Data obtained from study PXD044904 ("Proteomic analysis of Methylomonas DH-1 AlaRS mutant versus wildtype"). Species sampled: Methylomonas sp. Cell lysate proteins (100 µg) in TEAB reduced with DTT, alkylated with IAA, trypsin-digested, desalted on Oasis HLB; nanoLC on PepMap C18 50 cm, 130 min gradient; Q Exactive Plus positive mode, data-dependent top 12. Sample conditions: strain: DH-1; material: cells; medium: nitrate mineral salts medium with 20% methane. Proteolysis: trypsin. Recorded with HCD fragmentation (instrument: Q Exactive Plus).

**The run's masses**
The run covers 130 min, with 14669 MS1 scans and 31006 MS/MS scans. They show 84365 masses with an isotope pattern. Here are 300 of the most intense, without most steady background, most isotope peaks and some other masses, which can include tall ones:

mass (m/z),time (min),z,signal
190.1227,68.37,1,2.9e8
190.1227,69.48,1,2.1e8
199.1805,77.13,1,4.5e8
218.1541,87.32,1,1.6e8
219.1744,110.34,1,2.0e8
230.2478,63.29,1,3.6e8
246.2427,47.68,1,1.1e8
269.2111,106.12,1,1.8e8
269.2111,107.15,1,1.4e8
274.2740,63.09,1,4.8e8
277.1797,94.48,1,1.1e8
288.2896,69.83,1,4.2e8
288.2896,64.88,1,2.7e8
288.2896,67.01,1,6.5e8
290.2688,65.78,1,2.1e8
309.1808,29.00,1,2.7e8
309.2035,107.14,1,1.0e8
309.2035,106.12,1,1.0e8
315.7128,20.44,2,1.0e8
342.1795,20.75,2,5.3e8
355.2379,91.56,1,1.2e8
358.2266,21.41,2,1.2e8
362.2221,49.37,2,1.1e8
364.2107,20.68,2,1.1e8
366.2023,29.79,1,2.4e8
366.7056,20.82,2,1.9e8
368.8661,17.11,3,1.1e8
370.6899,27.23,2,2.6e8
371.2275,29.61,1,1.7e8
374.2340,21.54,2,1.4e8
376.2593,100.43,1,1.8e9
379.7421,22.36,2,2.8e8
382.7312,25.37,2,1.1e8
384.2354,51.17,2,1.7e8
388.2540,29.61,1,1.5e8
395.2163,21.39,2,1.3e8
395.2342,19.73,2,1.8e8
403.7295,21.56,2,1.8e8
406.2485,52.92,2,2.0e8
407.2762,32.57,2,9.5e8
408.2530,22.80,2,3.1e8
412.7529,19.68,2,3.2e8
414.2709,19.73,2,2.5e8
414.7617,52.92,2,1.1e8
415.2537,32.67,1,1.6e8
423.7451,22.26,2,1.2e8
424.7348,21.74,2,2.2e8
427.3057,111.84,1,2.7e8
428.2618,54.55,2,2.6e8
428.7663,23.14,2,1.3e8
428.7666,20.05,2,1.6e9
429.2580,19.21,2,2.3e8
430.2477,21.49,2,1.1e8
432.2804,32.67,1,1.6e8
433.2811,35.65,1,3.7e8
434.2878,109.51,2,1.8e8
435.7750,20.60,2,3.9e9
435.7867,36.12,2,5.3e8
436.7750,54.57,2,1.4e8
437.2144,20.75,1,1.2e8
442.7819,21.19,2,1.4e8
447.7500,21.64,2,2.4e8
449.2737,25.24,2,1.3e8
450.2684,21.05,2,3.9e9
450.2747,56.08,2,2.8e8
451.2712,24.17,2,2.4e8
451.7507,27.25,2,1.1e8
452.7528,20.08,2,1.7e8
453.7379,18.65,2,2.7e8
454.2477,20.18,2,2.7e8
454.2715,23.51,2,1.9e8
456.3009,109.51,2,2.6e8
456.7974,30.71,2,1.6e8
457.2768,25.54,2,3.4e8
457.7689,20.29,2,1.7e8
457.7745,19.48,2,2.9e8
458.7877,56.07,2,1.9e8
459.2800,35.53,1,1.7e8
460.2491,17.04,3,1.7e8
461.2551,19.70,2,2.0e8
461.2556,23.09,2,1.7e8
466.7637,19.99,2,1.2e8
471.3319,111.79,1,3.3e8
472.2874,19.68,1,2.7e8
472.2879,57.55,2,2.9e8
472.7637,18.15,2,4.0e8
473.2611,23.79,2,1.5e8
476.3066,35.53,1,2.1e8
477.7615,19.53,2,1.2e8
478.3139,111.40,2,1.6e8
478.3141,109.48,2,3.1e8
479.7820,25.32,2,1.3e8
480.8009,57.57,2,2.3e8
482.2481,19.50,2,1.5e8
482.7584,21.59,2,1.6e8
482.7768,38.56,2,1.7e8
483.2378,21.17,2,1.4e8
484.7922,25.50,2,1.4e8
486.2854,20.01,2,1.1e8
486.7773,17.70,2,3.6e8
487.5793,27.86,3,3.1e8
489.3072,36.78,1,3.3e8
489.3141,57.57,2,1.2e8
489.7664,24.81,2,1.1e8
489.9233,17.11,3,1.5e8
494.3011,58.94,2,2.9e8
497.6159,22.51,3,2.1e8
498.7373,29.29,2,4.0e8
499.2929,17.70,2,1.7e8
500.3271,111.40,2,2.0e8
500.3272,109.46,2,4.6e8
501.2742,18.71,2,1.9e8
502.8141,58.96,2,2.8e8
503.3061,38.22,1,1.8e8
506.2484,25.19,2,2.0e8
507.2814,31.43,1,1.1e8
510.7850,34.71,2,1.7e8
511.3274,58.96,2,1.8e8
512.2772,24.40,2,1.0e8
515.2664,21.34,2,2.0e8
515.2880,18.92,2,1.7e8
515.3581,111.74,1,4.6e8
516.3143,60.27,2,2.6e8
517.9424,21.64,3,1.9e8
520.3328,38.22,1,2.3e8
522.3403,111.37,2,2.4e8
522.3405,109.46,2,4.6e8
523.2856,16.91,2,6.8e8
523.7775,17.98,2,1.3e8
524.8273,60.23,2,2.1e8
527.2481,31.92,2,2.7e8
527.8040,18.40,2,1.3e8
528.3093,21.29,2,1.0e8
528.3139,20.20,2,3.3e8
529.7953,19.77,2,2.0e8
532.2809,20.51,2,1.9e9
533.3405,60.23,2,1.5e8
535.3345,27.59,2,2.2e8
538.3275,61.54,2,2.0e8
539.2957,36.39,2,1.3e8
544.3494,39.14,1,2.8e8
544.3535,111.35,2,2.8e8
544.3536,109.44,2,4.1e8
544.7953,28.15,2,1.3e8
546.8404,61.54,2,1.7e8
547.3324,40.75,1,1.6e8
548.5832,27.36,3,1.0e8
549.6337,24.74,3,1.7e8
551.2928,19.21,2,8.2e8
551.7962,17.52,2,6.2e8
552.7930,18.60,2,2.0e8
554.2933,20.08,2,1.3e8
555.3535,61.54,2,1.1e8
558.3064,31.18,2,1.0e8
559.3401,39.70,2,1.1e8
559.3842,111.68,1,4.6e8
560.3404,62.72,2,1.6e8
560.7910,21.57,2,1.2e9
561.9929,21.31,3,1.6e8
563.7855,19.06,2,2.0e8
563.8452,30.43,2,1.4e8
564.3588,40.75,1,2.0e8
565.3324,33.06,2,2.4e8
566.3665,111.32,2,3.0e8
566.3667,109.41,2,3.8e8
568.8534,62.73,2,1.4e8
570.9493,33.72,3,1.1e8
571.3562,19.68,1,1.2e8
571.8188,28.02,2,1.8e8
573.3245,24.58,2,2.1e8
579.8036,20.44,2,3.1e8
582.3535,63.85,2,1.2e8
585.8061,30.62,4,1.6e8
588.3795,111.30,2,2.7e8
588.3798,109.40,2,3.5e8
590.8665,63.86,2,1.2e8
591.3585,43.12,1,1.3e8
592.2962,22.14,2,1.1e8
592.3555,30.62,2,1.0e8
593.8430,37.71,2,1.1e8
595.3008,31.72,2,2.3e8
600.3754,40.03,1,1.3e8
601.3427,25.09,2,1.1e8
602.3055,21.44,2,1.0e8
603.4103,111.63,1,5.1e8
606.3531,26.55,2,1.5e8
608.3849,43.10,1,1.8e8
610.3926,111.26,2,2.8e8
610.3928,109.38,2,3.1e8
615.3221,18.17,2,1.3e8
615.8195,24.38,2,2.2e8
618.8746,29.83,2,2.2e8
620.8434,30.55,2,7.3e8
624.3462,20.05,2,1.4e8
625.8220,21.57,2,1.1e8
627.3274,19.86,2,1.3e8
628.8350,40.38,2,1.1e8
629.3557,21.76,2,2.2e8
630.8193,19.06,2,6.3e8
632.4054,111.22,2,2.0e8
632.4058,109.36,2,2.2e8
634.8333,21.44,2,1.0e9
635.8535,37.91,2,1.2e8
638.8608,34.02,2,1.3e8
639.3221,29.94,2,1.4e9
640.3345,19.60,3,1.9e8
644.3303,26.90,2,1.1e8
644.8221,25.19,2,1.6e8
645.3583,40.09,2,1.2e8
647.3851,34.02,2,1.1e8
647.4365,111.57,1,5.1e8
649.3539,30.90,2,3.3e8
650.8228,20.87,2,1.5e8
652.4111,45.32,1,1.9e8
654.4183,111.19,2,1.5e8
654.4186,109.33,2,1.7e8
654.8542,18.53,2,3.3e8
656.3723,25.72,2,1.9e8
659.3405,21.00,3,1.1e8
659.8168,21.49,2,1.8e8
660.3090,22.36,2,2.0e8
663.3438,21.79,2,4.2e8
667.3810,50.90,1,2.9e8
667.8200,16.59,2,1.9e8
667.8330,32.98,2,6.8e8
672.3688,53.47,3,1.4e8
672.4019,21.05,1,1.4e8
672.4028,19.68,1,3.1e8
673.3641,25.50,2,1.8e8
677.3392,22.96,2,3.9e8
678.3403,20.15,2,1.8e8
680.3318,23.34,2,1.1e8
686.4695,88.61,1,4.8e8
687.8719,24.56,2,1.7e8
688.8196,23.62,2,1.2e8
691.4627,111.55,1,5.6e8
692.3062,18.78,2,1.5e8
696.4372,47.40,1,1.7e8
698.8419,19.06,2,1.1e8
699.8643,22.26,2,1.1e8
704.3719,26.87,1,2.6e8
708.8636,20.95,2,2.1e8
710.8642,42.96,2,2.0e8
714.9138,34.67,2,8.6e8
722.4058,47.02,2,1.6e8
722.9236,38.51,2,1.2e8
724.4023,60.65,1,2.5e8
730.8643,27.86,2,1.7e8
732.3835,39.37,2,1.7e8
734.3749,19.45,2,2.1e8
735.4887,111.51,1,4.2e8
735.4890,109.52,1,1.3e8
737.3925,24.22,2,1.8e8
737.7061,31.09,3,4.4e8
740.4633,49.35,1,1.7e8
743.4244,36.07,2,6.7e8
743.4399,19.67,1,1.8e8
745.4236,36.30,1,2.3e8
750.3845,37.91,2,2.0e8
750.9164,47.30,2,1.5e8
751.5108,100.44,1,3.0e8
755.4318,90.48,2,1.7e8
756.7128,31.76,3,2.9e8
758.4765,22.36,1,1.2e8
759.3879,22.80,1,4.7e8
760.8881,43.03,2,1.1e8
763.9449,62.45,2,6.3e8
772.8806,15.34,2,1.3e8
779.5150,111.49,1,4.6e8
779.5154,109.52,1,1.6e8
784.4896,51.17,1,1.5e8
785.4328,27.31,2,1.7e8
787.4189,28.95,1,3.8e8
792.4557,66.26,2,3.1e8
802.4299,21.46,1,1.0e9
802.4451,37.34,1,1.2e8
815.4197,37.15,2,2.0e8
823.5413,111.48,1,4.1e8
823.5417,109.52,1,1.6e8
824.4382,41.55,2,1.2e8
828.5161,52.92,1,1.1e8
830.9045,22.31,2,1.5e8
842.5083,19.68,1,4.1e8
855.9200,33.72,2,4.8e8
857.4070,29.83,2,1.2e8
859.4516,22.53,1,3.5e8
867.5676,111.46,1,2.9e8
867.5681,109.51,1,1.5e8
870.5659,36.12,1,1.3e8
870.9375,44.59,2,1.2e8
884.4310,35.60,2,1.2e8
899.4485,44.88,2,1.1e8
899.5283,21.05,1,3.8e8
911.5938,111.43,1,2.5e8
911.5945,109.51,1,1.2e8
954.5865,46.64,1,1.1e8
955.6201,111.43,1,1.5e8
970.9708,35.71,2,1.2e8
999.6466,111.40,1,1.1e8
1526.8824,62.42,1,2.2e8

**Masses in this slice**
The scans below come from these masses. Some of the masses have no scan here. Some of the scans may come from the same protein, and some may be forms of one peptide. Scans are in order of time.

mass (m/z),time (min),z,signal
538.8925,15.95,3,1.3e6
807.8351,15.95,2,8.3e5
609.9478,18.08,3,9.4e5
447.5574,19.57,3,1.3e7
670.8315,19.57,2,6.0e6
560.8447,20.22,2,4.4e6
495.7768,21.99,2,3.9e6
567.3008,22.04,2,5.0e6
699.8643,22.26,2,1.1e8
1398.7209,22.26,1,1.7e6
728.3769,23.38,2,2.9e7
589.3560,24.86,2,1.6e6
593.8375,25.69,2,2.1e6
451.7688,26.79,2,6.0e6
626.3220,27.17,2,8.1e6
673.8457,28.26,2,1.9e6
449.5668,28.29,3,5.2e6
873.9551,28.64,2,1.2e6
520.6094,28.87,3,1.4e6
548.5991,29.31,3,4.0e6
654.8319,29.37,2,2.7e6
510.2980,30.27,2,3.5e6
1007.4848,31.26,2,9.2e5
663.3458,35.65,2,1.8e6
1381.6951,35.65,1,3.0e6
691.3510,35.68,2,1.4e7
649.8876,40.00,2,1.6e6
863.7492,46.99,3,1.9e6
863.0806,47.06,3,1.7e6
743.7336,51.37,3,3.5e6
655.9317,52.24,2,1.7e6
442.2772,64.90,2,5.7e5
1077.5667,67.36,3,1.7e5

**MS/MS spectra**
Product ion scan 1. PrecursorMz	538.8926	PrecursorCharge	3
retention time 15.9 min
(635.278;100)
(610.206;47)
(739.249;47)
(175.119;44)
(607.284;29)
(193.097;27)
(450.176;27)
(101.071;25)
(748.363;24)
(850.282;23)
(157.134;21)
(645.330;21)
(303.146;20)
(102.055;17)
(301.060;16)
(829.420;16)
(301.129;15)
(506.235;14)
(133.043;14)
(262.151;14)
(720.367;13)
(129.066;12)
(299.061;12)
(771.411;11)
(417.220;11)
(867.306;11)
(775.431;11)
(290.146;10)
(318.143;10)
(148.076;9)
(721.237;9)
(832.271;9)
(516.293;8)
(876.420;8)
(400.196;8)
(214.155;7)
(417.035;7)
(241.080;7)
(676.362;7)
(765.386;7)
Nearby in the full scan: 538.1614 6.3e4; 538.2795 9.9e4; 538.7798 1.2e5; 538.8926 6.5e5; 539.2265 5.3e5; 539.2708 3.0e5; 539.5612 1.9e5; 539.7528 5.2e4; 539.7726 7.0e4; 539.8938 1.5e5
Fragment annotation: 635.278 -> b4, 610.206 -> y4, 739.249 -> y5, 175.119 -> y1, 607.284 -> a4, 193.097 -> a1, 450.176 -> y3, 101.071 -> Q immonium, 748.363 -> b5, 850.282 -> y6-NH3, 102.055 -> E immonium, 506.235 -> b3, 133.043 -> C(cam) immonium, 720.367 -> a5, 867.306 -> y6, 290.146 -> y2, 318.143 -> b4²⁺, 721.237 -> y5-H2O, 876.420 -> b6
ID: [Carbamidomethyl]-YREELQEC[Carbamidomethyl]C[Carbamidomethyl]DR
Match confidence: 65%
Lower-ranked matches: YRE[Carbamidomethyl]ELQEC[Carbamidomethyl]C[Carbamidomethyl]DR 10%

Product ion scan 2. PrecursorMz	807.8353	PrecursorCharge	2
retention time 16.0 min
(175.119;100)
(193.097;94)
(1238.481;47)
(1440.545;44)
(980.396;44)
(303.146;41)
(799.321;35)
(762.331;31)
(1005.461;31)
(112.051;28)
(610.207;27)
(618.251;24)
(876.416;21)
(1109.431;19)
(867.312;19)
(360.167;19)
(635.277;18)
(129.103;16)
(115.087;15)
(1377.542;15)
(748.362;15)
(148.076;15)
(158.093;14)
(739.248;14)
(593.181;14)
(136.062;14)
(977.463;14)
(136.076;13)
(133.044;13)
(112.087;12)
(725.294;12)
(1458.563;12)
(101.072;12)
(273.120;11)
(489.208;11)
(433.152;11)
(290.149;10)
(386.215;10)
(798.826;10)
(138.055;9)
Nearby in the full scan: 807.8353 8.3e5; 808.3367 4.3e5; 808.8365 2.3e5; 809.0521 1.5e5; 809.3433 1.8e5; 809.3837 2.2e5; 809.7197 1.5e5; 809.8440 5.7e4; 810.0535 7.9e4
Fragment annotation: 175.119 -> y1, 193.097 -> a1, 1238.481 -> y9, 1440.545 -> b10, 980.396 -> y7, 799.321 -> precursor-NH3²⁺, 1005.461 -> b7, 610.207 -> y4, 618.251 -> b4-NH3, 876.416 -> b6, 1109.431 -> y8, 867.312 -> y6, 360.167 -> b2-NH3, 635.277 -> b4, 1377.542 -> y10-NH3, 748.362 -> b5, 158.093 -> y1-NH3, 739.248 -> y5, 593.181 -> y4-NH3, 977.463 -> a7, 136.076 -> Y immonium, 133.044 -> C(cam) immonium, 112.087 -> R-NH3 immonium, 101.072 -> Q immonium, 273.120 -> y2-NH3, 489.208 -> b3-NH3, 433.152 -> y3-NH3, 290.149 -> y2, 798.826 -> precursor-H2O²⁺
ID: [Carbamidomethyl]-YREELQEC[Carbamidomethyl]C[Carbamidomethyl]DR
Match confidence: 75%
Lower-ranked matches: none close

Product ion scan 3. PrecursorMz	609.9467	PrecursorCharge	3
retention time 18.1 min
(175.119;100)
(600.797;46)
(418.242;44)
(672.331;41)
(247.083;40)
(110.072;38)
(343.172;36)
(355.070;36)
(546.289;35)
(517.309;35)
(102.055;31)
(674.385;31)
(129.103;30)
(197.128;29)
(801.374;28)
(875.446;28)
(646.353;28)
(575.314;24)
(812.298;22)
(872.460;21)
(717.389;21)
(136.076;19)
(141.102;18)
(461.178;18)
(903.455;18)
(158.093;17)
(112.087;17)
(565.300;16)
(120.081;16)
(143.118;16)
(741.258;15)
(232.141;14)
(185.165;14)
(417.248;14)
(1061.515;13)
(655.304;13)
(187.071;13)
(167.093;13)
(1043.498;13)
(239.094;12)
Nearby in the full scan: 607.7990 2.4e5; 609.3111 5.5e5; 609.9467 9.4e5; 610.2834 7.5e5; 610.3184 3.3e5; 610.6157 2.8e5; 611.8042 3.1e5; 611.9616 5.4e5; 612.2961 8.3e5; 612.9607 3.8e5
Fragment annotation: 175.119 -> y1, 418.242 -> y4, 110.072 -> H immonium, 517.309 -> y5, 102.055 -> E immonium, 646.353 -> y6, 812.298 -> b7, 717.389 -> y7, 903.455 -> y9, 158.093 -> y1-NH3, 112.087 -> R-NH3 immonium, 741.258 -> b6, 187.071 -> b1
ID: [Carbamidomethyl]-EEC[Carbamidomethyl]HGAALGEAEVAATR
Match confidence: 80%
Lower-ranked matches: EEC[Carbamidomethyl]H[Carbamidomethyl]GAALGEAEVAATR 5%

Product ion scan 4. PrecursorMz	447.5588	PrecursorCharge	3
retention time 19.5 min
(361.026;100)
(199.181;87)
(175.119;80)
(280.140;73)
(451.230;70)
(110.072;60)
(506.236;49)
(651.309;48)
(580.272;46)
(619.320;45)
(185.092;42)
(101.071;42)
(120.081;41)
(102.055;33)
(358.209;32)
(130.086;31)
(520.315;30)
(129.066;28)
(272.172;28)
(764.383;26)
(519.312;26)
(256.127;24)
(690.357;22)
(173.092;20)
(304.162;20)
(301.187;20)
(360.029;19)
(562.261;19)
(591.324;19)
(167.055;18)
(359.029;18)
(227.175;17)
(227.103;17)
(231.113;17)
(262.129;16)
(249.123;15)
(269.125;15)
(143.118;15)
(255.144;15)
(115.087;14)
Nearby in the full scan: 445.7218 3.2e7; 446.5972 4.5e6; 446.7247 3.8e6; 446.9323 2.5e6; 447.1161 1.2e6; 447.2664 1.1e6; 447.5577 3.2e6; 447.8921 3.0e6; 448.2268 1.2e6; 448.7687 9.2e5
Fragment annotation: 175.119 -> y1, 280.140 -> b3, 451.230 -> y3, 110.072 -> H immonium, 506.236 -> b5, 651.309 -> y5, 580.272 -> y4, 619.320 -> b6, 120.081 -> F immonium, 102.055 -> E immonium, 690.357 -> b7, 304.162 -> y2, 562.261 -> y4-H2O, 591.324 -> a6, 227.103 -> internal-PE, 262.129 -> b3-H2O, 115.087 -> a2
ID: AAHPELAAEFER
Match confidence: 99%
Lower-ranked matches: none close

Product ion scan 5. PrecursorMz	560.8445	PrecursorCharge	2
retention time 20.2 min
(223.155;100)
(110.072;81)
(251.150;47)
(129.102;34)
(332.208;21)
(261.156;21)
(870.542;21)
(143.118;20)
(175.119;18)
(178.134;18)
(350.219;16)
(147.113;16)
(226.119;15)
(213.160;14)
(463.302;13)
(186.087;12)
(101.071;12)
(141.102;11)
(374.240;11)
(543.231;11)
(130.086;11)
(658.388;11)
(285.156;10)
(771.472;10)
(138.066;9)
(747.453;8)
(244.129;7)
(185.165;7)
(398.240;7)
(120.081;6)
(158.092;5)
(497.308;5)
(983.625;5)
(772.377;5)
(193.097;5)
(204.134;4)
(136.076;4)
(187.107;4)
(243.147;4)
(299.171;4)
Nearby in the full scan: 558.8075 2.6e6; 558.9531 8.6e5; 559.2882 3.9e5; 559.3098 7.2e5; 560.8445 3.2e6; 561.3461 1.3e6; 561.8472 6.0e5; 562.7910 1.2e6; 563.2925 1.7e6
Fragment annotation: 223.155 -> a2, 110.072 -> H immonium, 251.150 -> b2, 129.102 -> y1-H2O, 332.208 -> b3-H2O, 261.156 -> y2, 870.542 -> y8, 350.219 -> b3, 147.113 -> y1, 213.160 -> internal-IV, 463.302 -> b4, 186.087 -> internal-GQ, 101.071 -> Q immonium, 374.240 -> y3, 130.086 -> y1-NH3, 658.388 -> y6, 285.156 -> internal-VGQ, 771.472 -> y7, 747.453 -> b7, 244.129 -> y2-NH3, 185.165 -> internal-IV-CO, 398.240 -> internal-LVGQ, 158.092 -> internal-GQ-CO, 983.625 -> y9, 243.147 -> y2-H2O, 299.171 -> internal-GQL
ID: HIVLVGQLNK
Match confidence: 99%
Lower-ranked matches: none close

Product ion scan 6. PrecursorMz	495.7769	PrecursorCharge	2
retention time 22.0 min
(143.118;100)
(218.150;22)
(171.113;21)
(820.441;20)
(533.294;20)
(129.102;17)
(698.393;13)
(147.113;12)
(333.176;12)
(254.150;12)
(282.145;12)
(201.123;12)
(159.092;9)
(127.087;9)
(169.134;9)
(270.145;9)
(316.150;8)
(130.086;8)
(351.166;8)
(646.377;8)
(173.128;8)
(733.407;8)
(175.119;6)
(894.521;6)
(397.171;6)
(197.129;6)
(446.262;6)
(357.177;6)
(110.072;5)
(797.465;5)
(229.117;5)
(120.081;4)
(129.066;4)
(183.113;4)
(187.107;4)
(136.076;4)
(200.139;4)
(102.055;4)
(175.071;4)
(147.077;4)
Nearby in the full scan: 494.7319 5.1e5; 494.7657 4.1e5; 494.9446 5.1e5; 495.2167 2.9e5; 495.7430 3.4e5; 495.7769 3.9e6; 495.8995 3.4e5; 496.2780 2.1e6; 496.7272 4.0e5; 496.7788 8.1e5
Fragment annotation: 143.118 -> a2, 218.150 -> y2, 171.113 -> b2, 820.441 -> y8, 533.294 -> y5, 129.102 -> y1-H2O, 147.113 -> y1, 333.176 -> y3, 201.123 -> y2-NH3, 316.150 -> y3-NH3, 130.086 -> y1-NH3, 646.377 -> y6, 733.407 -> y7, 446.262 -> y4, 229.117 -> internal-LD, 200.139 -> y2-H2O, 175.071 -> internal-SS, 147.077 -> internal-SS-CO
ID: GISSISLDAK
Match confidence: 99%
Lower-ranked matches: none close

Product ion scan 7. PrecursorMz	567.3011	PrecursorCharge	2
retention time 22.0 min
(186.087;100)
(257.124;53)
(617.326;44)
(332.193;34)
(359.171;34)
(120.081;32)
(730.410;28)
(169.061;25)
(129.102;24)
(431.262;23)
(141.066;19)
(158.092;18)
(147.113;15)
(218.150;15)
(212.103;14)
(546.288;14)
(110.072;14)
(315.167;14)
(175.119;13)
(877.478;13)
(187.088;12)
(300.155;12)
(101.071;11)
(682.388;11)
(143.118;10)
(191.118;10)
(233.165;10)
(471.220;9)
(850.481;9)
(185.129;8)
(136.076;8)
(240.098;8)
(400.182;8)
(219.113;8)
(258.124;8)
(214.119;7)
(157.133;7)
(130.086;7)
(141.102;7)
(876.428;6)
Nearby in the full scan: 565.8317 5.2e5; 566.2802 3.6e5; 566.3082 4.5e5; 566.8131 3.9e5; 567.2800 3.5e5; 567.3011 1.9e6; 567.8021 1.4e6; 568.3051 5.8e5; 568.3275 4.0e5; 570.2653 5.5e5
Fragment annotation: 186.087 -> b2, 257.124 -> b3, 617.326 -> y6, 332.193 -> y3, 120.081 -> F immonium, 730.410 -> y7, 169.061 -> b2-NH3, 129.102 -> y1-H2O, 431.262 -> y4, 158.092 -> a2, 147.113 -> y1, 218.150 -> y2, 546.288 -> y5, 315.167 -> y3-NH3, 877.478 -> y8, 300.155 -> internal-IAD, 191.118 -> internal-AF-CO, 185.129 -> internal-IA, 240.098 -> b3-NH3, 400.182 -> internal-ADVN, 219.113 -> internal-AF, 214.119 -> internal-VN, 157.133 -> internal-IA-CO, 130.086 -> y1-NH3
ID: ANAFIADVNAK
Match confidence: 99%
Lower-ranked matches: none close

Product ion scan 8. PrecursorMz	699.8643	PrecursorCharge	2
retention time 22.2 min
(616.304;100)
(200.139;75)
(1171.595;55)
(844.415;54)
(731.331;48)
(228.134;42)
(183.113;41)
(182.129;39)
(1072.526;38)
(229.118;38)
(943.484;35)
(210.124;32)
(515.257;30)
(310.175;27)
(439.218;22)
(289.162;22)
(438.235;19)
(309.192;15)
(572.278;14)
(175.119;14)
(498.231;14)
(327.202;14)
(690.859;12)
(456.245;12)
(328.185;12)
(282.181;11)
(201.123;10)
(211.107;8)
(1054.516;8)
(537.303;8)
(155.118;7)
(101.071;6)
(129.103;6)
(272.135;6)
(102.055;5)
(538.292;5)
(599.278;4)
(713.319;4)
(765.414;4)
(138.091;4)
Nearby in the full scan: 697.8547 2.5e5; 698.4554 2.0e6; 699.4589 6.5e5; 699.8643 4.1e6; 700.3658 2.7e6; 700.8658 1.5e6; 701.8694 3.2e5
Fragment annotation: 616.304 -> y5, 200.139 -> a2, 1171.595 -> y10, 844.415 -> y7, 731.331 -> y6, 228.134 -> b2, 1072.526 -> y9, 229.118 -> internal-VE, 943.484 -> y8, 210.124 -> b2-H2O, 515.257 -> y4, 310.175 -> b3-NH3, 439.218 -> b4-NH3, 289.162 -> y2, 438.235 -> b4-H2O, 309.192 -> b3-H2O, 175.119 -> y1, 498.231 -> y4-NH3, 327.202 -> b3, 690.859 -> precursor-H2O²⁺, 456.245 -> b4, 328.185 -> internal-VVE, 201.123 -> internal-VE-CO, 211.107 -> b2-NH3, 1054.516 -> y9-H2O, 537.303 -> b5-H2O, 101.071 -> a1, 272.135 -> y2-NH3, 102.055 -> E immonium, 538.292 -> b5-NH3, 599.278 -> y5-NH3, 713.319 -> y6-H2O, 765.414 -> b7-H2O
ID: QVVEVIDTPENR
Match confidence: 99%
Lower-ranked matches: none close

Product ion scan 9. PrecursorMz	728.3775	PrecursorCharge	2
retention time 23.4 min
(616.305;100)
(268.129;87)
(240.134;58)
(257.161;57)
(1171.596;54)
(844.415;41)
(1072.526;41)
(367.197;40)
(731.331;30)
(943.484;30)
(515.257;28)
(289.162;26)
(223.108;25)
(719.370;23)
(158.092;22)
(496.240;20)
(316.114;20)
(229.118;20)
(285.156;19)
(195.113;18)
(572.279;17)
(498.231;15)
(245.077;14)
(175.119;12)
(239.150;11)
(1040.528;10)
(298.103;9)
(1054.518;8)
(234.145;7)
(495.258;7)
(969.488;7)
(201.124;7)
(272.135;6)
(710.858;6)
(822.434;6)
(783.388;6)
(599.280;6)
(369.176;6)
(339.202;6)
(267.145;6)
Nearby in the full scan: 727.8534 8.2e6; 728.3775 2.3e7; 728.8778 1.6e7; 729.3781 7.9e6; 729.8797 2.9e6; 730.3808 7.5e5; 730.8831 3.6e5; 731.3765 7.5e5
Fragment annotation: none made
ID: unknown

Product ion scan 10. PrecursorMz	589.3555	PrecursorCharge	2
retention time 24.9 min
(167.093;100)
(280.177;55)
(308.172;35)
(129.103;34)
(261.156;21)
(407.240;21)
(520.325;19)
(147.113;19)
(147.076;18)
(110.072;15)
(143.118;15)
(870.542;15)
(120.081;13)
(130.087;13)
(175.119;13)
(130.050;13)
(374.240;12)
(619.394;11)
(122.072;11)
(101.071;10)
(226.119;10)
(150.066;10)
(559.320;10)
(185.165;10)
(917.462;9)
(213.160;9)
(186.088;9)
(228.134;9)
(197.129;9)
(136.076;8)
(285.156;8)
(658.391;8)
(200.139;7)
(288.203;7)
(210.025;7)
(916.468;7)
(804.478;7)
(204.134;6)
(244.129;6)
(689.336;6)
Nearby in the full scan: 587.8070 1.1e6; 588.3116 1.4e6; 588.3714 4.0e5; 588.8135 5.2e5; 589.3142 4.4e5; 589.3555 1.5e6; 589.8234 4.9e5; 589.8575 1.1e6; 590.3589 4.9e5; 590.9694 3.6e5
Fragment annotation: 167.093 -> a1, 280.177 -> a2, 308.172 -> b2, 129.103 -> y1-H2O, 261.156 -> y2, 407.240 -> b3, 520.325 -> b4, 147.113 -> y1, 110.072 -> H immonium, 870.542 -> y8, 130.087 -> y1-NH3, 374.240 -> y3, 619.394 -> b5, 101.071 -> Q immonium, 559.320 -> y5, 185.165 -> internal-IV-CO, 213.160 -> internal-IV, 186.088 -> internal-GQ, 228.134 -> internal-LN, 285.156 -> internal-VGQ, 658.391 -> y6, 200.139 -> internal-LN-CO, 804.478 -> b7, 244.129 -> y2-NH3
ID: [Carbamidomethyl]-HIVLVGQLNK
Match confidence: 40%
Lower-ranked matches: H[Carbamidomethyl]IVLVGQLNK 25%

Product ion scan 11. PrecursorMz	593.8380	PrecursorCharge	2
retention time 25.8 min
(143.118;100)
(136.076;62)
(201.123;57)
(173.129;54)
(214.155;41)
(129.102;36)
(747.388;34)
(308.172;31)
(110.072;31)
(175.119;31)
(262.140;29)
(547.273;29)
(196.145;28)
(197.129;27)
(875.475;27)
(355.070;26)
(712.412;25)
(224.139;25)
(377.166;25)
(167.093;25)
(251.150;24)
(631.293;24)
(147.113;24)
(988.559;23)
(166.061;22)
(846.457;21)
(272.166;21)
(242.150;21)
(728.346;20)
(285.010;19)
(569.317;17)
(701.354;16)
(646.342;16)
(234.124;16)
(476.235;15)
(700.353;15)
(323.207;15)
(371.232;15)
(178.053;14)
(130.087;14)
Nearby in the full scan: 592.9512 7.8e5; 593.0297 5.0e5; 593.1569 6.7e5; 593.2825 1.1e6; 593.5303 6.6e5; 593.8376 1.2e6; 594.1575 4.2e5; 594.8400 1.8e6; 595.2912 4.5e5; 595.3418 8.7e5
Fragment annotation: 214.155 -> a2, 129.102 -> y1-H2O, 747.388 -> y7, 262.140 -> y2, 547.273 -> y5, 224.139 -> b2-H2O, 377.166 -> y3, 147.113 -> y1, 846.457 -> y8, 242.150 -> b2, 646.342 -> y6, 476.235 -> y4, 323.207 -> b3-H2O, 130.087 -> y1-NH3
ID: QLVVTVAVDDK
Match confidence: 99%
Lower-ranked matches: none close

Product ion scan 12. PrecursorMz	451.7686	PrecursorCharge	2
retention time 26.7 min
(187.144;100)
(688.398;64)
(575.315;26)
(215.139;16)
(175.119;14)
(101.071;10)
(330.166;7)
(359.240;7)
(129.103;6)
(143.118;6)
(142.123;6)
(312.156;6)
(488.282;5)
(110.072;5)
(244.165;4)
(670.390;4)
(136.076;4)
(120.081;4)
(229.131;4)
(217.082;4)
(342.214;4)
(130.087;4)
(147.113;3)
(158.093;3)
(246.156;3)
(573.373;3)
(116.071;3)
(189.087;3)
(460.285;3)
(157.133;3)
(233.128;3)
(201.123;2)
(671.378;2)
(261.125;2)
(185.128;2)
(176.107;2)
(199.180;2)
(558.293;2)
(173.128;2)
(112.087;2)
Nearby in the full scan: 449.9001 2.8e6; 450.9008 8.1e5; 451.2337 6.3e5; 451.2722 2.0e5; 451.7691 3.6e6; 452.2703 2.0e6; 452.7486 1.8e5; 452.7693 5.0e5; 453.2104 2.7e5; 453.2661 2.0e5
Fragment annotation: 187.144 -> a2, 688.398 -> y6, 575.315 -> y5, 215.139 -> b2, 101.071 -> Q immonium, 129.103 -> y1-H2O, 488.282 -> y4, 670.390 -> y6-H2O, 130.087 -> y1-NH3, 147.113 -> y1, 201.123 -> internal-IS, 671.378 -> y6-NH3, 558.293 -> y5-NH3, 173.128 -> internal-IS-CO
ID: TIISNVQK
Match confidence: 80%
Lower-ranked matches: DTLITIAR 5%

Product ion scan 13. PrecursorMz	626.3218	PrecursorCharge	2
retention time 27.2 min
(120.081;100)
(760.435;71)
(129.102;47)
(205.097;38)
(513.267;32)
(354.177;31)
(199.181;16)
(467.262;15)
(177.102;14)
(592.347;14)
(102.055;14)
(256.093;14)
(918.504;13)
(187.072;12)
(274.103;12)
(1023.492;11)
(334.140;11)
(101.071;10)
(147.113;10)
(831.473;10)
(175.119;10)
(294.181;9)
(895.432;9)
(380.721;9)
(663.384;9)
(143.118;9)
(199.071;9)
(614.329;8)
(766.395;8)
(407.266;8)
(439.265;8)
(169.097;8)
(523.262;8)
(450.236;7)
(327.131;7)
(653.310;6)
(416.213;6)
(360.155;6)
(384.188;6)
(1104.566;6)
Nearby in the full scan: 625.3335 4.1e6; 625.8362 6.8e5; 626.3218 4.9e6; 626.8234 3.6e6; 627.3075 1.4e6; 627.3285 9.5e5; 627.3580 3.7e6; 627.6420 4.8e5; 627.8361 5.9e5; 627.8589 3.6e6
Fragment annotation: 120.081 -> F immonium, 760.435 -> y7, 129.102 -> y1-H2O, 205.097 -> b2, 354.177 -> internal-PAGQ, 467.262 -> internal-PAGQL, 177.102 -> a2, 592.347 -> y5, 102.055 -> E immonium, 256.093 -> internal-GES-H2O, 918.504 -> y9, 187.072 -> internal-GE, 274.103 -> internal-GES, 334.140 -> b3, 101.071 -> Q immonium, 147.113 -> y1, 831.473 -> y8, 294.181 -> y2, 380.721 -> y7²⁺, 663.384 -> y6, 614.329 -> internal-PAGQLF, 407.266 -> y3, 169.097 -> internal-AP, 1104.566 -> y11
ID: FGESAPAGQLFK
Match confidence: 99%
Lower-ranked matches: none close

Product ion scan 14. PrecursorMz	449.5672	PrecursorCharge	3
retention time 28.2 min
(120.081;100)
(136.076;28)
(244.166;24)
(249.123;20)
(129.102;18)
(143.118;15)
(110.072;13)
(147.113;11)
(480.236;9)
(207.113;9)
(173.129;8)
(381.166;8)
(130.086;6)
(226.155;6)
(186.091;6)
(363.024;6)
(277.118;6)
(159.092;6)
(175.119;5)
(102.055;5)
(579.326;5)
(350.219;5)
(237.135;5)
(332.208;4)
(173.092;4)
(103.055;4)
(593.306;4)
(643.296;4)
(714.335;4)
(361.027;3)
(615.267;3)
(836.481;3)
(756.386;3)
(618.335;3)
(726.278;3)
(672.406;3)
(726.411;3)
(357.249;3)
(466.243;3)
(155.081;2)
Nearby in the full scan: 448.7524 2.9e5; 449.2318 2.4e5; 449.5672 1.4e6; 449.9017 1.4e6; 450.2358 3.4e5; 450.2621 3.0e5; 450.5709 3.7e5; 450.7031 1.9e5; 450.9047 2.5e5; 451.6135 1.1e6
Fragment annotation: 120.081 -> F immonium, 136.076 -> Y immonium, 244.166 -> y2, 249.123 -> a2, 129.102 -> y1-H2O, 110.072 -> H immonium, 147.113 -> y1, 480.236 -> internal-GWHV, 381.166 -> internal-GWH, 130.086 -> y1-NH3, 226.155 -> y2-H2O, 277.118 -> b2, 159.092 -> W immonium, 102.055 -> E immonium, 350.219 -> internal-HVI, 237.135 -> internal-HV, 836.481 -> y7, 357.249 -> y3
ID: FEAYGWHVIPK
Match confidence: 99%
Lower-ranked matches: none close

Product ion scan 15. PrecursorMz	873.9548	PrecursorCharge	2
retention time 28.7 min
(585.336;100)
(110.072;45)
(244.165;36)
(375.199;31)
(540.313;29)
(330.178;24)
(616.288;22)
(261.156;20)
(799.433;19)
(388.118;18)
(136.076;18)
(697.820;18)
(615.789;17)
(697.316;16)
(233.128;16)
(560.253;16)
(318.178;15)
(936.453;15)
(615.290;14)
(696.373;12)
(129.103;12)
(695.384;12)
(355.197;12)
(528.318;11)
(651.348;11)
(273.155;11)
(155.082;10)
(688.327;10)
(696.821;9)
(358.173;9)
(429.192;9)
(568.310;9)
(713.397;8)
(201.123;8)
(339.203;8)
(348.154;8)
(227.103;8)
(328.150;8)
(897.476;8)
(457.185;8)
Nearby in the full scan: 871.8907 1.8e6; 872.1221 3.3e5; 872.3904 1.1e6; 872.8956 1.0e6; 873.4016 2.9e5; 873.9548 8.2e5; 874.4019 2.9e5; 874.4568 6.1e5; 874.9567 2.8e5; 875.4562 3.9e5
Fragment annotation: none made
ID: unassigned

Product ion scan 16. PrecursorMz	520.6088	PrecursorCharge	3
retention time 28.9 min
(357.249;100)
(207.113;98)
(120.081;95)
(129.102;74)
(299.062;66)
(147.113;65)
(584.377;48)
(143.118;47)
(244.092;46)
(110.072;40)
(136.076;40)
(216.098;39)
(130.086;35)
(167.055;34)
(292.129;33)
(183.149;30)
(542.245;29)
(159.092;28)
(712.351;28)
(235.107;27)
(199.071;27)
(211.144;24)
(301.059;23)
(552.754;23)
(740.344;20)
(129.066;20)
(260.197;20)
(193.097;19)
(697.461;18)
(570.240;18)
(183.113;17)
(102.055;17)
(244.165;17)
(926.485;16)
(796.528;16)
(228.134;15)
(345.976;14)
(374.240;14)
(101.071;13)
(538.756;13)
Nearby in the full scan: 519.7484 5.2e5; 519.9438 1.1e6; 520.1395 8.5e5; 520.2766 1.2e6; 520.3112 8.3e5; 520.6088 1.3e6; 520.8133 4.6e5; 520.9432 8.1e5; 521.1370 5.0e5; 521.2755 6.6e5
Fragment annotation: 357.249 -> y3, 120.081 -> F immonium, 129.102 -> y1-H2O, 147.113 -> y1, 110.072 -> H immonium, 136.076 -> Y immonium, 130.086 -> y1-NH3, 292.129 -> internal-AYG, 159.092 -> W immonium, 552.754 -> b8²⁺, 102.055 -> E immonium, 244.165 -> y2
ID: RFEAYGWH[Carbamidomethyl]VIPK
Match confidence: 15%
Lower-ranked matches: [Carbamidomethyl]-RFEAYGWHVIPK 10%

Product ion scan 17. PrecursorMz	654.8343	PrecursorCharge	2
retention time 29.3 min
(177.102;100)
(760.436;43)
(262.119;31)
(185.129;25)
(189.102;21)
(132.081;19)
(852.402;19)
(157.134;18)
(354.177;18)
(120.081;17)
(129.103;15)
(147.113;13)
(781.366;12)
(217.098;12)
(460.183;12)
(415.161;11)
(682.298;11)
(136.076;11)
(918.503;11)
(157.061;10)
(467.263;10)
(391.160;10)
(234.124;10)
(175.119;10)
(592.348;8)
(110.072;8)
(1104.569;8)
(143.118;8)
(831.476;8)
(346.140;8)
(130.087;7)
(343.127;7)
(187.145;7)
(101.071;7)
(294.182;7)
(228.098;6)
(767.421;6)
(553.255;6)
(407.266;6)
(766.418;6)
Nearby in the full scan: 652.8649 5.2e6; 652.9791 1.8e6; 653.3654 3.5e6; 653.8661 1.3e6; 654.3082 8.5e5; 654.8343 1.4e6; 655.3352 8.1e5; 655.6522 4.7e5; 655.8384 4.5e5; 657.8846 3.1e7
Relative to scan 13, the neutral mass is about 57.02 Da heavier. The peaks in common include that scan's y1, y2, y3, y5, y7, y8, y9 and y11. Shifted by that mass: scan 13's b2 to 262.119, b3 to 391.160.
Fragment annotation: 177.102 -> a1, 760.436 -> y7, 262.119 -> b2, 354.177 -> internal-PAGQ, 120.081 -> F immonium, 129.103 -> y1-H2O, 147.113 -> y1, 460.183 -> b4-H2O, 918.503 -> y9, 467.263 -> internal-PAGQL, 391.160 -> b3, 234.124 -> a2, 592.348 -> y5, 1104.569 -> y11, 831.476 -> y8, 130.087 -> y1-NH3, 101.071 -> Q immonium, 294.182 -> y2, 407.266 -> y3
ID: [Carbamidomethyl]-FGESAPAGQLFK
Match confidence: 85%
Lower-ranked matches: none close

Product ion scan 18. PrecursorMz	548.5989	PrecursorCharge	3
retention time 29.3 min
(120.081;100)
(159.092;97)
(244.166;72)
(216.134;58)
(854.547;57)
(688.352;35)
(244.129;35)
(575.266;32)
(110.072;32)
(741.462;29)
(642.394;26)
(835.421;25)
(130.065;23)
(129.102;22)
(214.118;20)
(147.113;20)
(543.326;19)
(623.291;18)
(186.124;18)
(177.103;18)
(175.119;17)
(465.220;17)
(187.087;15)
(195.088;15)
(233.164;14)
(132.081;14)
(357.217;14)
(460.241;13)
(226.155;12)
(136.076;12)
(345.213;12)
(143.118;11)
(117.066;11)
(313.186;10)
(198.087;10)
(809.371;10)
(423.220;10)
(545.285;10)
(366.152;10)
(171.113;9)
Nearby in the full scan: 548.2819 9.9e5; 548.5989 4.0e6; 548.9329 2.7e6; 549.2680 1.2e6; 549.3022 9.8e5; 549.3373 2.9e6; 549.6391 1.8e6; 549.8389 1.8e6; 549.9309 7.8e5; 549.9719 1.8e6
Fragment annotation: 120.081 -> F immonium, 159.092 -> W immonium, 244.166 -> y2, 688.352 -> y6, 575.266 -> y5, 110.072 -> H immonium, 835.421 -> y7, 129.102 -> y1-H2O, 214.118 -> internal-NV, 147.113 -> y1, 623.291 -> b7, 186.124 -> internal-NV-CO, 465.220 -> b5, 195.088 -> b2, 460.241 -> y4, 226.155 -> y2-H2O, 345.213 -> y3, 809.371 -> b8, 366.152 -> b4
ID: GHGNVTGWFLDDTPK
Match confidence: 99%
Lower-ranked matches: none close

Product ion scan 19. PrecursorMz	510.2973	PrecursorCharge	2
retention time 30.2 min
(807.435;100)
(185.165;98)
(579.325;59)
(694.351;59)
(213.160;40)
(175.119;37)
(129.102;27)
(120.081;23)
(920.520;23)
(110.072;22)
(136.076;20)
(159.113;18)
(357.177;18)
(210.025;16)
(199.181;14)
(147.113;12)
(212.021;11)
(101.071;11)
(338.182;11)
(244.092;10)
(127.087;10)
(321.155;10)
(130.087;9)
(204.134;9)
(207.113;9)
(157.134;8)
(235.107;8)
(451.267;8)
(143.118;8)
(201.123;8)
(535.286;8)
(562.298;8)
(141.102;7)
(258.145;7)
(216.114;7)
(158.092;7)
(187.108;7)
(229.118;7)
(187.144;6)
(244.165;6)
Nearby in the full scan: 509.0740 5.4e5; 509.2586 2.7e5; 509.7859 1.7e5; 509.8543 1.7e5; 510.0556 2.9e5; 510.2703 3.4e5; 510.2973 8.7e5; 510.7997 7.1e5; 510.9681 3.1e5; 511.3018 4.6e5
Fragment annotation: 807.435 -> y6, 185.165 -> a2, 579.325 -> y4, 694.351 -> y5, 213.160 -> b2, 175.119 -> y1, 920.520 -> y7, 136.076 -> Y immonium, 357.177 -> internal-LDQ, 101.071 -> Q immonium, 338.182 -> y2, 244.092 -> internal-DQ, 321.155 -> y2-NH3, 451.267 -> y3, 201.123 -> internal-LD-CO, 562.298 -> y4-NH3, 158.092 -> y1-NH3, 229.118 -> internal-LD
ID: VLLDQLYR
Match confidence: 99%
Lower-ranked matches: none close

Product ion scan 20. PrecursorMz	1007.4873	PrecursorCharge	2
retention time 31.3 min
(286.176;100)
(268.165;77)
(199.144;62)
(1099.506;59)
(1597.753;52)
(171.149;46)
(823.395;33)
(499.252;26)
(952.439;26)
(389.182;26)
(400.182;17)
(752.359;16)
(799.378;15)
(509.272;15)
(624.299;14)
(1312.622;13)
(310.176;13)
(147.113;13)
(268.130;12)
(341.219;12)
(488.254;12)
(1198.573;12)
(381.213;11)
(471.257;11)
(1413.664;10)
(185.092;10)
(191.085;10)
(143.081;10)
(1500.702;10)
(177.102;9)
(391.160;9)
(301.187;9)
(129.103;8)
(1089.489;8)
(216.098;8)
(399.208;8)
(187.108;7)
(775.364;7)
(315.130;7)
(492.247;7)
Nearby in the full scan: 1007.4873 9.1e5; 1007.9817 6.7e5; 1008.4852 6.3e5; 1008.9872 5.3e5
Fragment annotation: 286.176 -> b3, 268.165 -> b3-H2O, 199.144 -> b2, 1099.506 -> y9, 1597.753 -> y14, 171.149 -> a2, 823.395 -> y7, 499.252 -> internal-PSTNV, 952.439 -> y8, 400.182 -> internal-PSTN, 752.359 -> y6, 799.378 -> y14²⁺, 509.272 -> y4, 624.299 -> y5, 1312.622 -> y11, 310.176 -> y2, 147.113 -> y1, 1198.573 -> y10, 381.213 -> y3, 1413.664 -> y12, 185.092 -> internal-PS, 1500.702 -> y13, 129.103 -> y1-H2O, 216.098 -> internal-TN, 399.208 -> b4-H2O, 187.108 -> internal-VS, 315.130 -> internal-AQD, 492.247 -> y4-NH3
ID: VVSMPSTNVFEAQDQAYK
Match confidence: 99%
Lower-ranked matches: none close

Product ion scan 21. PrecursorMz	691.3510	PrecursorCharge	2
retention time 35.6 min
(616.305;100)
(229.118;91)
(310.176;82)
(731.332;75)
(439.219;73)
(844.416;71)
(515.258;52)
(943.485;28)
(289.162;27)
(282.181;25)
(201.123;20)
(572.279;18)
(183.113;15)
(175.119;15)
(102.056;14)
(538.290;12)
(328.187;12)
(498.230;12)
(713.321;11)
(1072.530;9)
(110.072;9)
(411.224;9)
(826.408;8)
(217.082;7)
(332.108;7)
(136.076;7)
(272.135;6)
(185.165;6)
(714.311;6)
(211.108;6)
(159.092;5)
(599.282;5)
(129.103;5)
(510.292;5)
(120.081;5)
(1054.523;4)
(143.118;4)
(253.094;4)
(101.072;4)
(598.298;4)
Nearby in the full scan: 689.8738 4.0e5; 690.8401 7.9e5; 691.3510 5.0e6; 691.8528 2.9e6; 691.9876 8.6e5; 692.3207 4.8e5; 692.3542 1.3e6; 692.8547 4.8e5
Relative to scan 8, this peptide measures about 17.03 Da lighter. Shared peaks include that scan's y1, y2, y4, y5, y6, y7, y8 and y9. Shifted by that mass: scan 8's b2 to 211.108, b3 to 310.176, b4 to 439.219.
Fragment annotation: 616.305 -> y5, 229.118 -> internal-VE, 310.176 -> b3, 731.332 -> y6, 439.219 -> b4, 844.416 -> y7, 515.258 -> y4, 943.485 -> y8, 289.162 -> y2, 282.181 -> a3, 201.123 -> internal-VE-CO, 183.113 -> a2, 175.119 -> y1, 102.056 -> E immonium, 538.290 -> b5, 328.187 -> internal-VVE, 498.230 -> y4-NH3, 713.321 -> y6-H2O, 1072.530 -> y9, 411.224 -> a4, 826.408 -> y7-H2O, 217.082 -> internal-DT, 272.135 -> y2-NH3, 714.311 -> y6-NH3, 211.108 -> b2, 599.282 -> y5-NH3, 510.292 -> a5, 1054.523 -> y9-H2O, 101.072 -> Q immonium, 598.298 -> y5-H2O
ID: [Gln->pyro-Glu]-QVVEVIDTPENR
Match confidence: 99%
Lower-ranked matches: none close

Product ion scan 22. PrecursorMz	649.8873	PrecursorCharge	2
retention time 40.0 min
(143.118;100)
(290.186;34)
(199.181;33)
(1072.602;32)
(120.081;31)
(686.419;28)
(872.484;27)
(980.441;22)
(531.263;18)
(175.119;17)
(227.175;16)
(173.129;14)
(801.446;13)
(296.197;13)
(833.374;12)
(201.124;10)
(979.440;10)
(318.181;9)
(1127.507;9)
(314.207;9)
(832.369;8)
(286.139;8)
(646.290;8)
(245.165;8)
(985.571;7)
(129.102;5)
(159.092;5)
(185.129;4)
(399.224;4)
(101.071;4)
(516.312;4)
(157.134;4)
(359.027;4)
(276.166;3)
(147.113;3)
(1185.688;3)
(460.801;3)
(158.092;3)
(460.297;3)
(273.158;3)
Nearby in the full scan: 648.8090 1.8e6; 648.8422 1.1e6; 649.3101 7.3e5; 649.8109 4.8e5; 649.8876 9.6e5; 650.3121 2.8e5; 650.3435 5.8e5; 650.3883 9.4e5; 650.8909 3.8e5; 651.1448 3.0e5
Fragment annotation: 199.181 -> a2, 1072.602 -> y10, 686.419 -> y6, 872.484 -> y8, 175.119 -> y1, 227.175 -> b2, 801.446 -> y7, 296.197 -> b3-H2O, 314.207 -> b3, 286.139 -> internal-DGL, 985.571 -> y9, 399.224 -> internal-DGLL, 516.312 -> y4, 1185.688 -> y11, 158.092 -> y1-NH3
ID: ILSIADGLLVER
Match confidence: 99%
Lower-ranked matches: none close

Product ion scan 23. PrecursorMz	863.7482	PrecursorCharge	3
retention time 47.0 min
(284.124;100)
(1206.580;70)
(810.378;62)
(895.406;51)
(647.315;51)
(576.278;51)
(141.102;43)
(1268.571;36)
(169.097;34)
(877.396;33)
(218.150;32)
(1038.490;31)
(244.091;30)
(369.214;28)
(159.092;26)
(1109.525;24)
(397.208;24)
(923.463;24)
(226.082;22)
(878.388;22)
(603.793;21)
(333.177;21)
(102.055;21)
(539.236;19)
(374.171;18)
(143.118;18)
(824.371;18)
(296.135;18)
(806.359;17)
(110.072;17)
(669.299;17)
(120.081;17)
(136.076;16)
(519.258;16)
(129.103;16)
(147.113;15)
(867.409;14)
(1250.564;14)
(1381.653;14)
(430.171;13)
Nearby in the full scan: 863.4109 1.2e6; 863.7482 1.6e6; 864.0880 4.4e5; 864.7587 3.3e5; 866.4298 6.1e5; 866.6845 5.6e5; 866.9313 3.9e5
Fragment annotation: 284.124 -> internal-PAD, 1206.580 -> y11, 810.378 -> y7, 895.406 -> b8, 647.315 -> y6, 576.278 -> y5, 141.102 -> internal-AP-CO, 1268.571 -> b11, 169.097 -> internal-AP, 877.396 -> b8-H2O, 218.150 -> y2, 1038.490 -> y9, 244.091 -> b2, 159.092 -> W immonium, 1109.525 -> y10, 397.208 -> internal-IPAD, 923.463 -> y8, 226.082 -> b2-H2O, 878.388 -> b8-NH3, 603.793 -> y11²⁺, 333.177 -> y3, 102.055 -> a1, 374.171 -> internal-PFE, 824.371 -> b7, 296.135 -> internal-SHA, 806.359 -> b7-H2O, 110.072 -> H immonium, 669.299 -> b6-H2O, 120.081 -> F immonium, 136.076 -> Y immonium, 519.258 -> y4, 129.103 -> y1-H2O, 147.113 -> y1, 867.409 -> a8, 1250.564 -> b11-H2O, 1381.653 -> b12, 430.171 -> internal-AGWD
ID: ENLGWSHAPFEIPADIYAGWDAK isolated at M+2
Match confidence: 99%
Lower-ranked matches: none close

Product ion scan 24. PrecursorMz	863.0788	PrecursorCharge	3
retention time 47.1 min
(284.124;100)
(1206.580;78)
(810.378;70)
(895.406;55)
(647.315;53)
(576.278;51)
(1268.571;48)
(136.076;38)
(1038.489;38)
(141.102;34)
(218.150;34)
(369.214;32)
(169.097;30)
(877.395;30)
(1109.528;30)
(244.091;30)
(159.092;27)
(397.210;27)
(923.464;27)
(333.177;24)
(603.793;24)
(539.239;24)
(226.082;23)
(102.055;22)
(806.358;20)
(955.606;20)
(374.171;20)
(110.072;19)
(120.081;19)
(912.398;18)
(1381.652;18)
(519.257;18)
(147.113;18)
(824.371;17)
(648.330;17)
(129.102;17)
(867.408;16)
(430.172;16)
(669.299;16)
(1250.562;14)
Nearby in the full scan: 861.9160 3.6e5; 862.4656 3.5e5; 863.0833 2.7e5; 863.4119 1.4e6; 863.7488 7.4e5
Fragment annotation: 284.124 -> internal-PAD, 1206.580 -> y11, 810.378 -> y7, 895.406 -> b8, 647.315 -> y6, 576.278 -> y5, 1268.571 -> b11, 136.076 -> Y immonium, 1038.489 -> y9, 141.102 -> internal-AP-CO, 218.150 -> y2, 169.097 -> internal-AP, 877.395 -> b8-H2O, 1109.528 -> y10, 244.091 -> b2, 159.092 -> W immonium, 397.210 -> internal-IPAD, 923.464 -> y8, 333.177 -> y3, 603.793 -> y11²⁺, 226.082 -> b2-H2O, 102.055 -> a1, 806.358 -> b7-H2O, 374.171 -> internal-PFE, 110.072 -> H immonium, 120.081 -> F immonium, 1381.652 -> b12, 519.257 -> y4, 147.113 -> y1, 824.371 -> b7, 129.102 -> y1-H2O, 867.408 -> a8, 430.172 -> internal-AGWD, 669.299 -> b6-H2O, 1250.562 -> b11-H2O
ID: ENLGWSHAPFEIPADIYAGWDAK
Match confidence: 99%
Lower-ranked matches: none close

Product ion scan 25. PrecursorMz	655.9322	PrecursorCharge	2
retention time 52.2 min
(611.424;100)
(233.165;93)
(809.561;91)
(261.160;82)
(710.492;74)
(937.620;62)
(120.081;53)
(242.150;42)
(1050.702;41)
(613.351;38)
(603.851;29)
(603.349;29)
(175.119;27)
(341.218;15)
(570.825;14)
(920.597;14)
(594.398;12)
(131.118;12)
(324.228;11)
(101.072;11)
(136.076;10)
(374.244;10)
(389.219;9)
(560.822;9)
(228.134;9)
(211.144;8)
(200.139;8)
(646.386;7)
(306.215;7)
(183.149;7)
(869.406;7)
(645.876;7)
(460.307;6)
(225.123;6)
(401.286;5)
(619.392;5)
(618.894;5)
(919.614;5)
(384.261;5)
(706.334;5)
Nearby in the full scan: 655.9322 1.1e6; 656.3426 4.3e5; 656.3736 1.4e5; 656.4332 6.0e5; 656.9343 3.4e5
Fragment annotation: 611.424 -> y5, 233.165 -> a2, 809.561 -> y7, 261.160 -> b2, 710.492 -> y6, 937.620 -> y8, 120.081 -> F immonium, 242.150 -> internal-LQ, 1050.702 -> y9, 175.119 -> y1, 341.218 -> internal-LQV, 920.597 -> y8-NH3, 594.398 -> y5-NH3, 324.228 -> internal-PIL, 101.072 -> Q immonium, 374.244 -> b3, 389.219 -> internal-FLQ, 228.134 -> internal-QV, 211.144 -> internal-PI, 200.139 -> internal-QV-CO, 306.215 -> y5²⁺, 183.149 -> internal-PI-CO, 401.286 -> y3, 384.261 -> y3-NH3
ID: LFLQVVPILLR
Match confidence: 99%
Lower-ranked matches: none close

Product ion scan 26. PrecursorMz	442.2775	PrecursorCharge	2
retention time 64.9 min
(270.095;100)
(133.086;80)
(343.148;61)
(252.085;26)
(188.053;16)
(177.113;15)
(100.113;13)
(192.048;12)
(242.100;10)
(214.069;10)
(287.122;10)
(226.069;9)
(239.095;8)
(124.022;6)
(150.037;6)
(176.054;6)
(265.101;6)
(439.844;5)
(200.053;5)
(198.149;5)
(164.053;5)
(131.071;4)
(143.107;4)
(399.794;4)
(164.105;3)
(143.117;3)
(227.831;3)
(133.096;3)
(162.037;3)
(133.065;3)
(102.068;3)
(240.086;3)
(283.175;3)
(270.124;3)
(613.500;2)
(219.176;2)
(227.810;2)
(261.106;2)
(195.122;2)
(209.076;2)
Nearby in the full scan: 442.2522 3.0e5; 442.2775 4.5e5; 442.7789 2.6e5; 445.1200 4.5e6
Fragment annotation: none made
ID: no peptide assigned

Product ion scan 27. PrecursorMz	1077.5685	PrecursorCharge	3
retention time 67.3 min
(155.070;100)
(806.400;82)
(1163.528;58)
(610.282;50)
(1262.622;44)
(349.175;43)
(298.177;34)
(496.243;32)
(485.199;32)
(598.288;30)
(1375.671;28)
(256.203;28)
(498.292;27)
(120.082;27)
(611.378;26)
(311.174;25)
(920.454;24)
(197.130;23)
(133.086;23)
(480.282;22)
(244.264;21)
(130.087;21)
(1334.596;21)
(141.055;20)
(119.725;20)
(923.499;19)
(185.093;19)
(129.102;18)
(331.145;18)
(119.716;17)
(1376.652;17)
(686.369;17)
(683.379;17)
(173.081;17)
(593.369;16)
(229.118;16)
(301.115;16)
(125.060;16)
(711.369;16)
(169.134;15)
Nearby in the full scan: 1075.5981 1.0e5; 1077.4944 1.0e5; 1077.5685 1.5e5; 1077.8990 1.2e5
Fragment annotation: 806.400 -> y7, 1163.528 -> y10, 610.282 -> y5, 1262.622 -> y11, 349.175 -> y3, 298.177 -> b3-H2O, 496.243 -> y4, 485.199 -> internal-PSNGE, 598.288 -> internal-PSNGEL, 1375.671 -> y12, 498.292 -> b5-H2O, 120.082 -> F immonium, 611.378 -> b6-H2O, 311.174 -> internal-NPV, 920.454 -> y8, 197.130 -> internal-PV, 130.087 -> y1-NH3, 185.093 -> b2-H2O, 129.102 -> y1-H2O, 331.145 -> internal-LGC[Carbamidomethyl], 229.118 -> internal-VE, 301.115 -> internal-NGE, 169.134 -> internal-PV-CO
ID: TTLLSILGC[Carbamidomethyl]LLAPSNGELLVENNPVNFSDK isolated at M+2
Match confidence: 85%
Lower-ranked matches: none close

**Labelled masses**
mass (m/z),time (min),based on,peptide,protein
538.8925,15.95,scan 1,[Carbamidomethyl]-YREELQEC[Carbamidomethyl]C[Carbamidomethyl]DR (uncertain),"mraZ, if the peptide is right"
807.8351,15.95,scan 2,[Carbamidomethyl]-YREELQEC[Carbamidomethyl]C[Carbamidomethyl]DR (uncertain),"mraZ, if the peptide is right"
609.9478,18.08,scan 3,[Carbamidomethyl]-EEC[Carbamidomethyl]HGAALGEAEVAATR (site uncertain),Transketolase (A0AA91DFX9)
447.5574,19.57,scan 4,AAHPELAAEFER,Transketolase (A0AA91DFX9)
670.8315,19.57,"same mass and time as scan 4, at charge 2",AAHPELAAEFER,Transketolase (A0AA91DFX9)
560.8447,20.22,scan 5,HIVLVGQLNK,mraZ
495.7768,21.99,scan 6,GISSISLDAK,mraZ
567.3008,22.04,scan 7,ANAFIADVNAK,Transketolase (A0AA91DFX9)
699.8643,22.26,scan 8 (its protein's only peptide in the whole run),QVVEVIDTPENR,rpmD (rests on one peptide)
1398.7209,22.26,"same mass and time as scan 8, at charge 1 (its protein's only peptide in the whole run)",QVVEVIDTPENR,rpmD (rests on one peptide)
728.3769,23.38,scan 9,unknown,-
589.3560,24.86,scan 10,[Carbamidomethyl]-HIVLVGQLNK (only a guess),"mraZ, if the peptide is right"
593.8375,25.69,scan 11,QLVVTVAVDDK,mraZ
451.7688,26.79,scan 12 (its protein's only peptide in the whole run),TIISNVQK (uncertain),"Lysozyme inhibitor LprI N-terminal domain-containing protein (A0A177LRJ0), if the peptide is right (rests on one peptide)"
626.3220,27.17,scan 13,FGESAPAGQLFK,Transketolase (A0AA91DFX9)
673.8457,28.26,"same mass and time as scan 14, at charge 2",FEAYGWHVIPK,Transketolase (A0AA91DFX9)
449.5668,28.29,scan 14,FEAYGWHVIPK,Transketolase (A0AA91DFX9)
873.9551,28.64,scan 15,unknown,-
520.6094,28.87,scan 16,RFEAYGWH[Carbamidomethyl]VIPK (only a guess),"Transketolase (A0AA91DFX9), if the peptide is right"
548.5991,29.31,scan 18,GHGNVTGWFLDDTPK,Transketolase (A0AA91DFX9)
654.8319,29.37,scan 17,[Carbamidomethyl]-FGESAPAGQLFK,Transketolase (A0AA91DFX9)
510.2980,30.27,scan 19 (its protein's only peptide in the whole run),VLLDQLYR,Methyltransferase type 11 (A0AA91DGU1) (rests on one peptide)
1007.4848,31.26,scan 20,VVSMPSTNVFEAQDQAYK,Transketolase (A0AA91DFX9)
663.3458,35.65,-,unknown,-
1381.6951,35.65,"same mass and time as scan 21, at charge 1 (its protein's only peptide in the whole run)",[Gln->pyro-Glu]-QVVEVIDTPENR,rpmD (rests on one peptide)
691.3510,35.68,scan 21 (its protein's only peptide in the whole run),[Gln->pyro-Glu]-QVVEVIDTPENR,rpmD (rests on one peptide)
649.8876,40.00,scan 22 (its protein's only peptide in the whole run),ILSIADGLLVER,Putative hemin import ATP-binding protein HrtA (A0A177NKH0) (rests on one peptide)
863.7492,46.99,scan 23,ENLGWSHAPFEIPADIYAGWDAK isolated at M+2,Transketolase (A0AA91DFX9)
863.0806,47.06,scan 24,ENLGWSHAPFEIPADIYAGWDAK,Transketolase (A0AA91DFX9)
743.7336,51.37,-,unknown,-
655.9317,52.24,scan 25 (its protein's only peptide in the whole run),LFLQVVPILLR,Methyl-accepting transducer domain-containing protein (A0A177MFC5) (rests on one peptide)
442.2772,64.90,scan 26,unknown,-
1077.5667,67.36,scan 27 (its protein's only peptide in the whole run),TTLLSILGC[Carbamidomethyl]LLAPSNGELLVENNPVNFSDK isolated at M+2,Putative hemin import ATP-binding protein HrtA (A0A177NKH0) (rests on one peptide)

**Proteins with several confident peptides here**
- Scans 3, 4, 7, 13, 14, 17, 18, 20, 23 and 24: 8 peptides of Transketolase (A1356_23275, A0AA91DFX9, Methylomonas koyamae). These scans cover residues 195-209, 211-221, 264-303, 322-333, 347-357, 586-603 and 641-652 of its 667 residues. Scan 16 may belong here too.
- Scans 5, 6 and 11: 3 peptides of Transcriptional regulator MraZ (mraZ, A0A177P6D7, Methylomonas koyamae). These scans cover residues 4-13, 33-43 and 113-122 of its 155 residues. Scans 1, 2 and 10 may belong here too.
- Scans 22 and 27: 2 peptides of Putative hemin import ATP-binding protein HrtA (A1356_21075, A0A177NKH0, Methylomonas koyamae). These scans cover residues 48-77 and 214-225 of its 247 residues.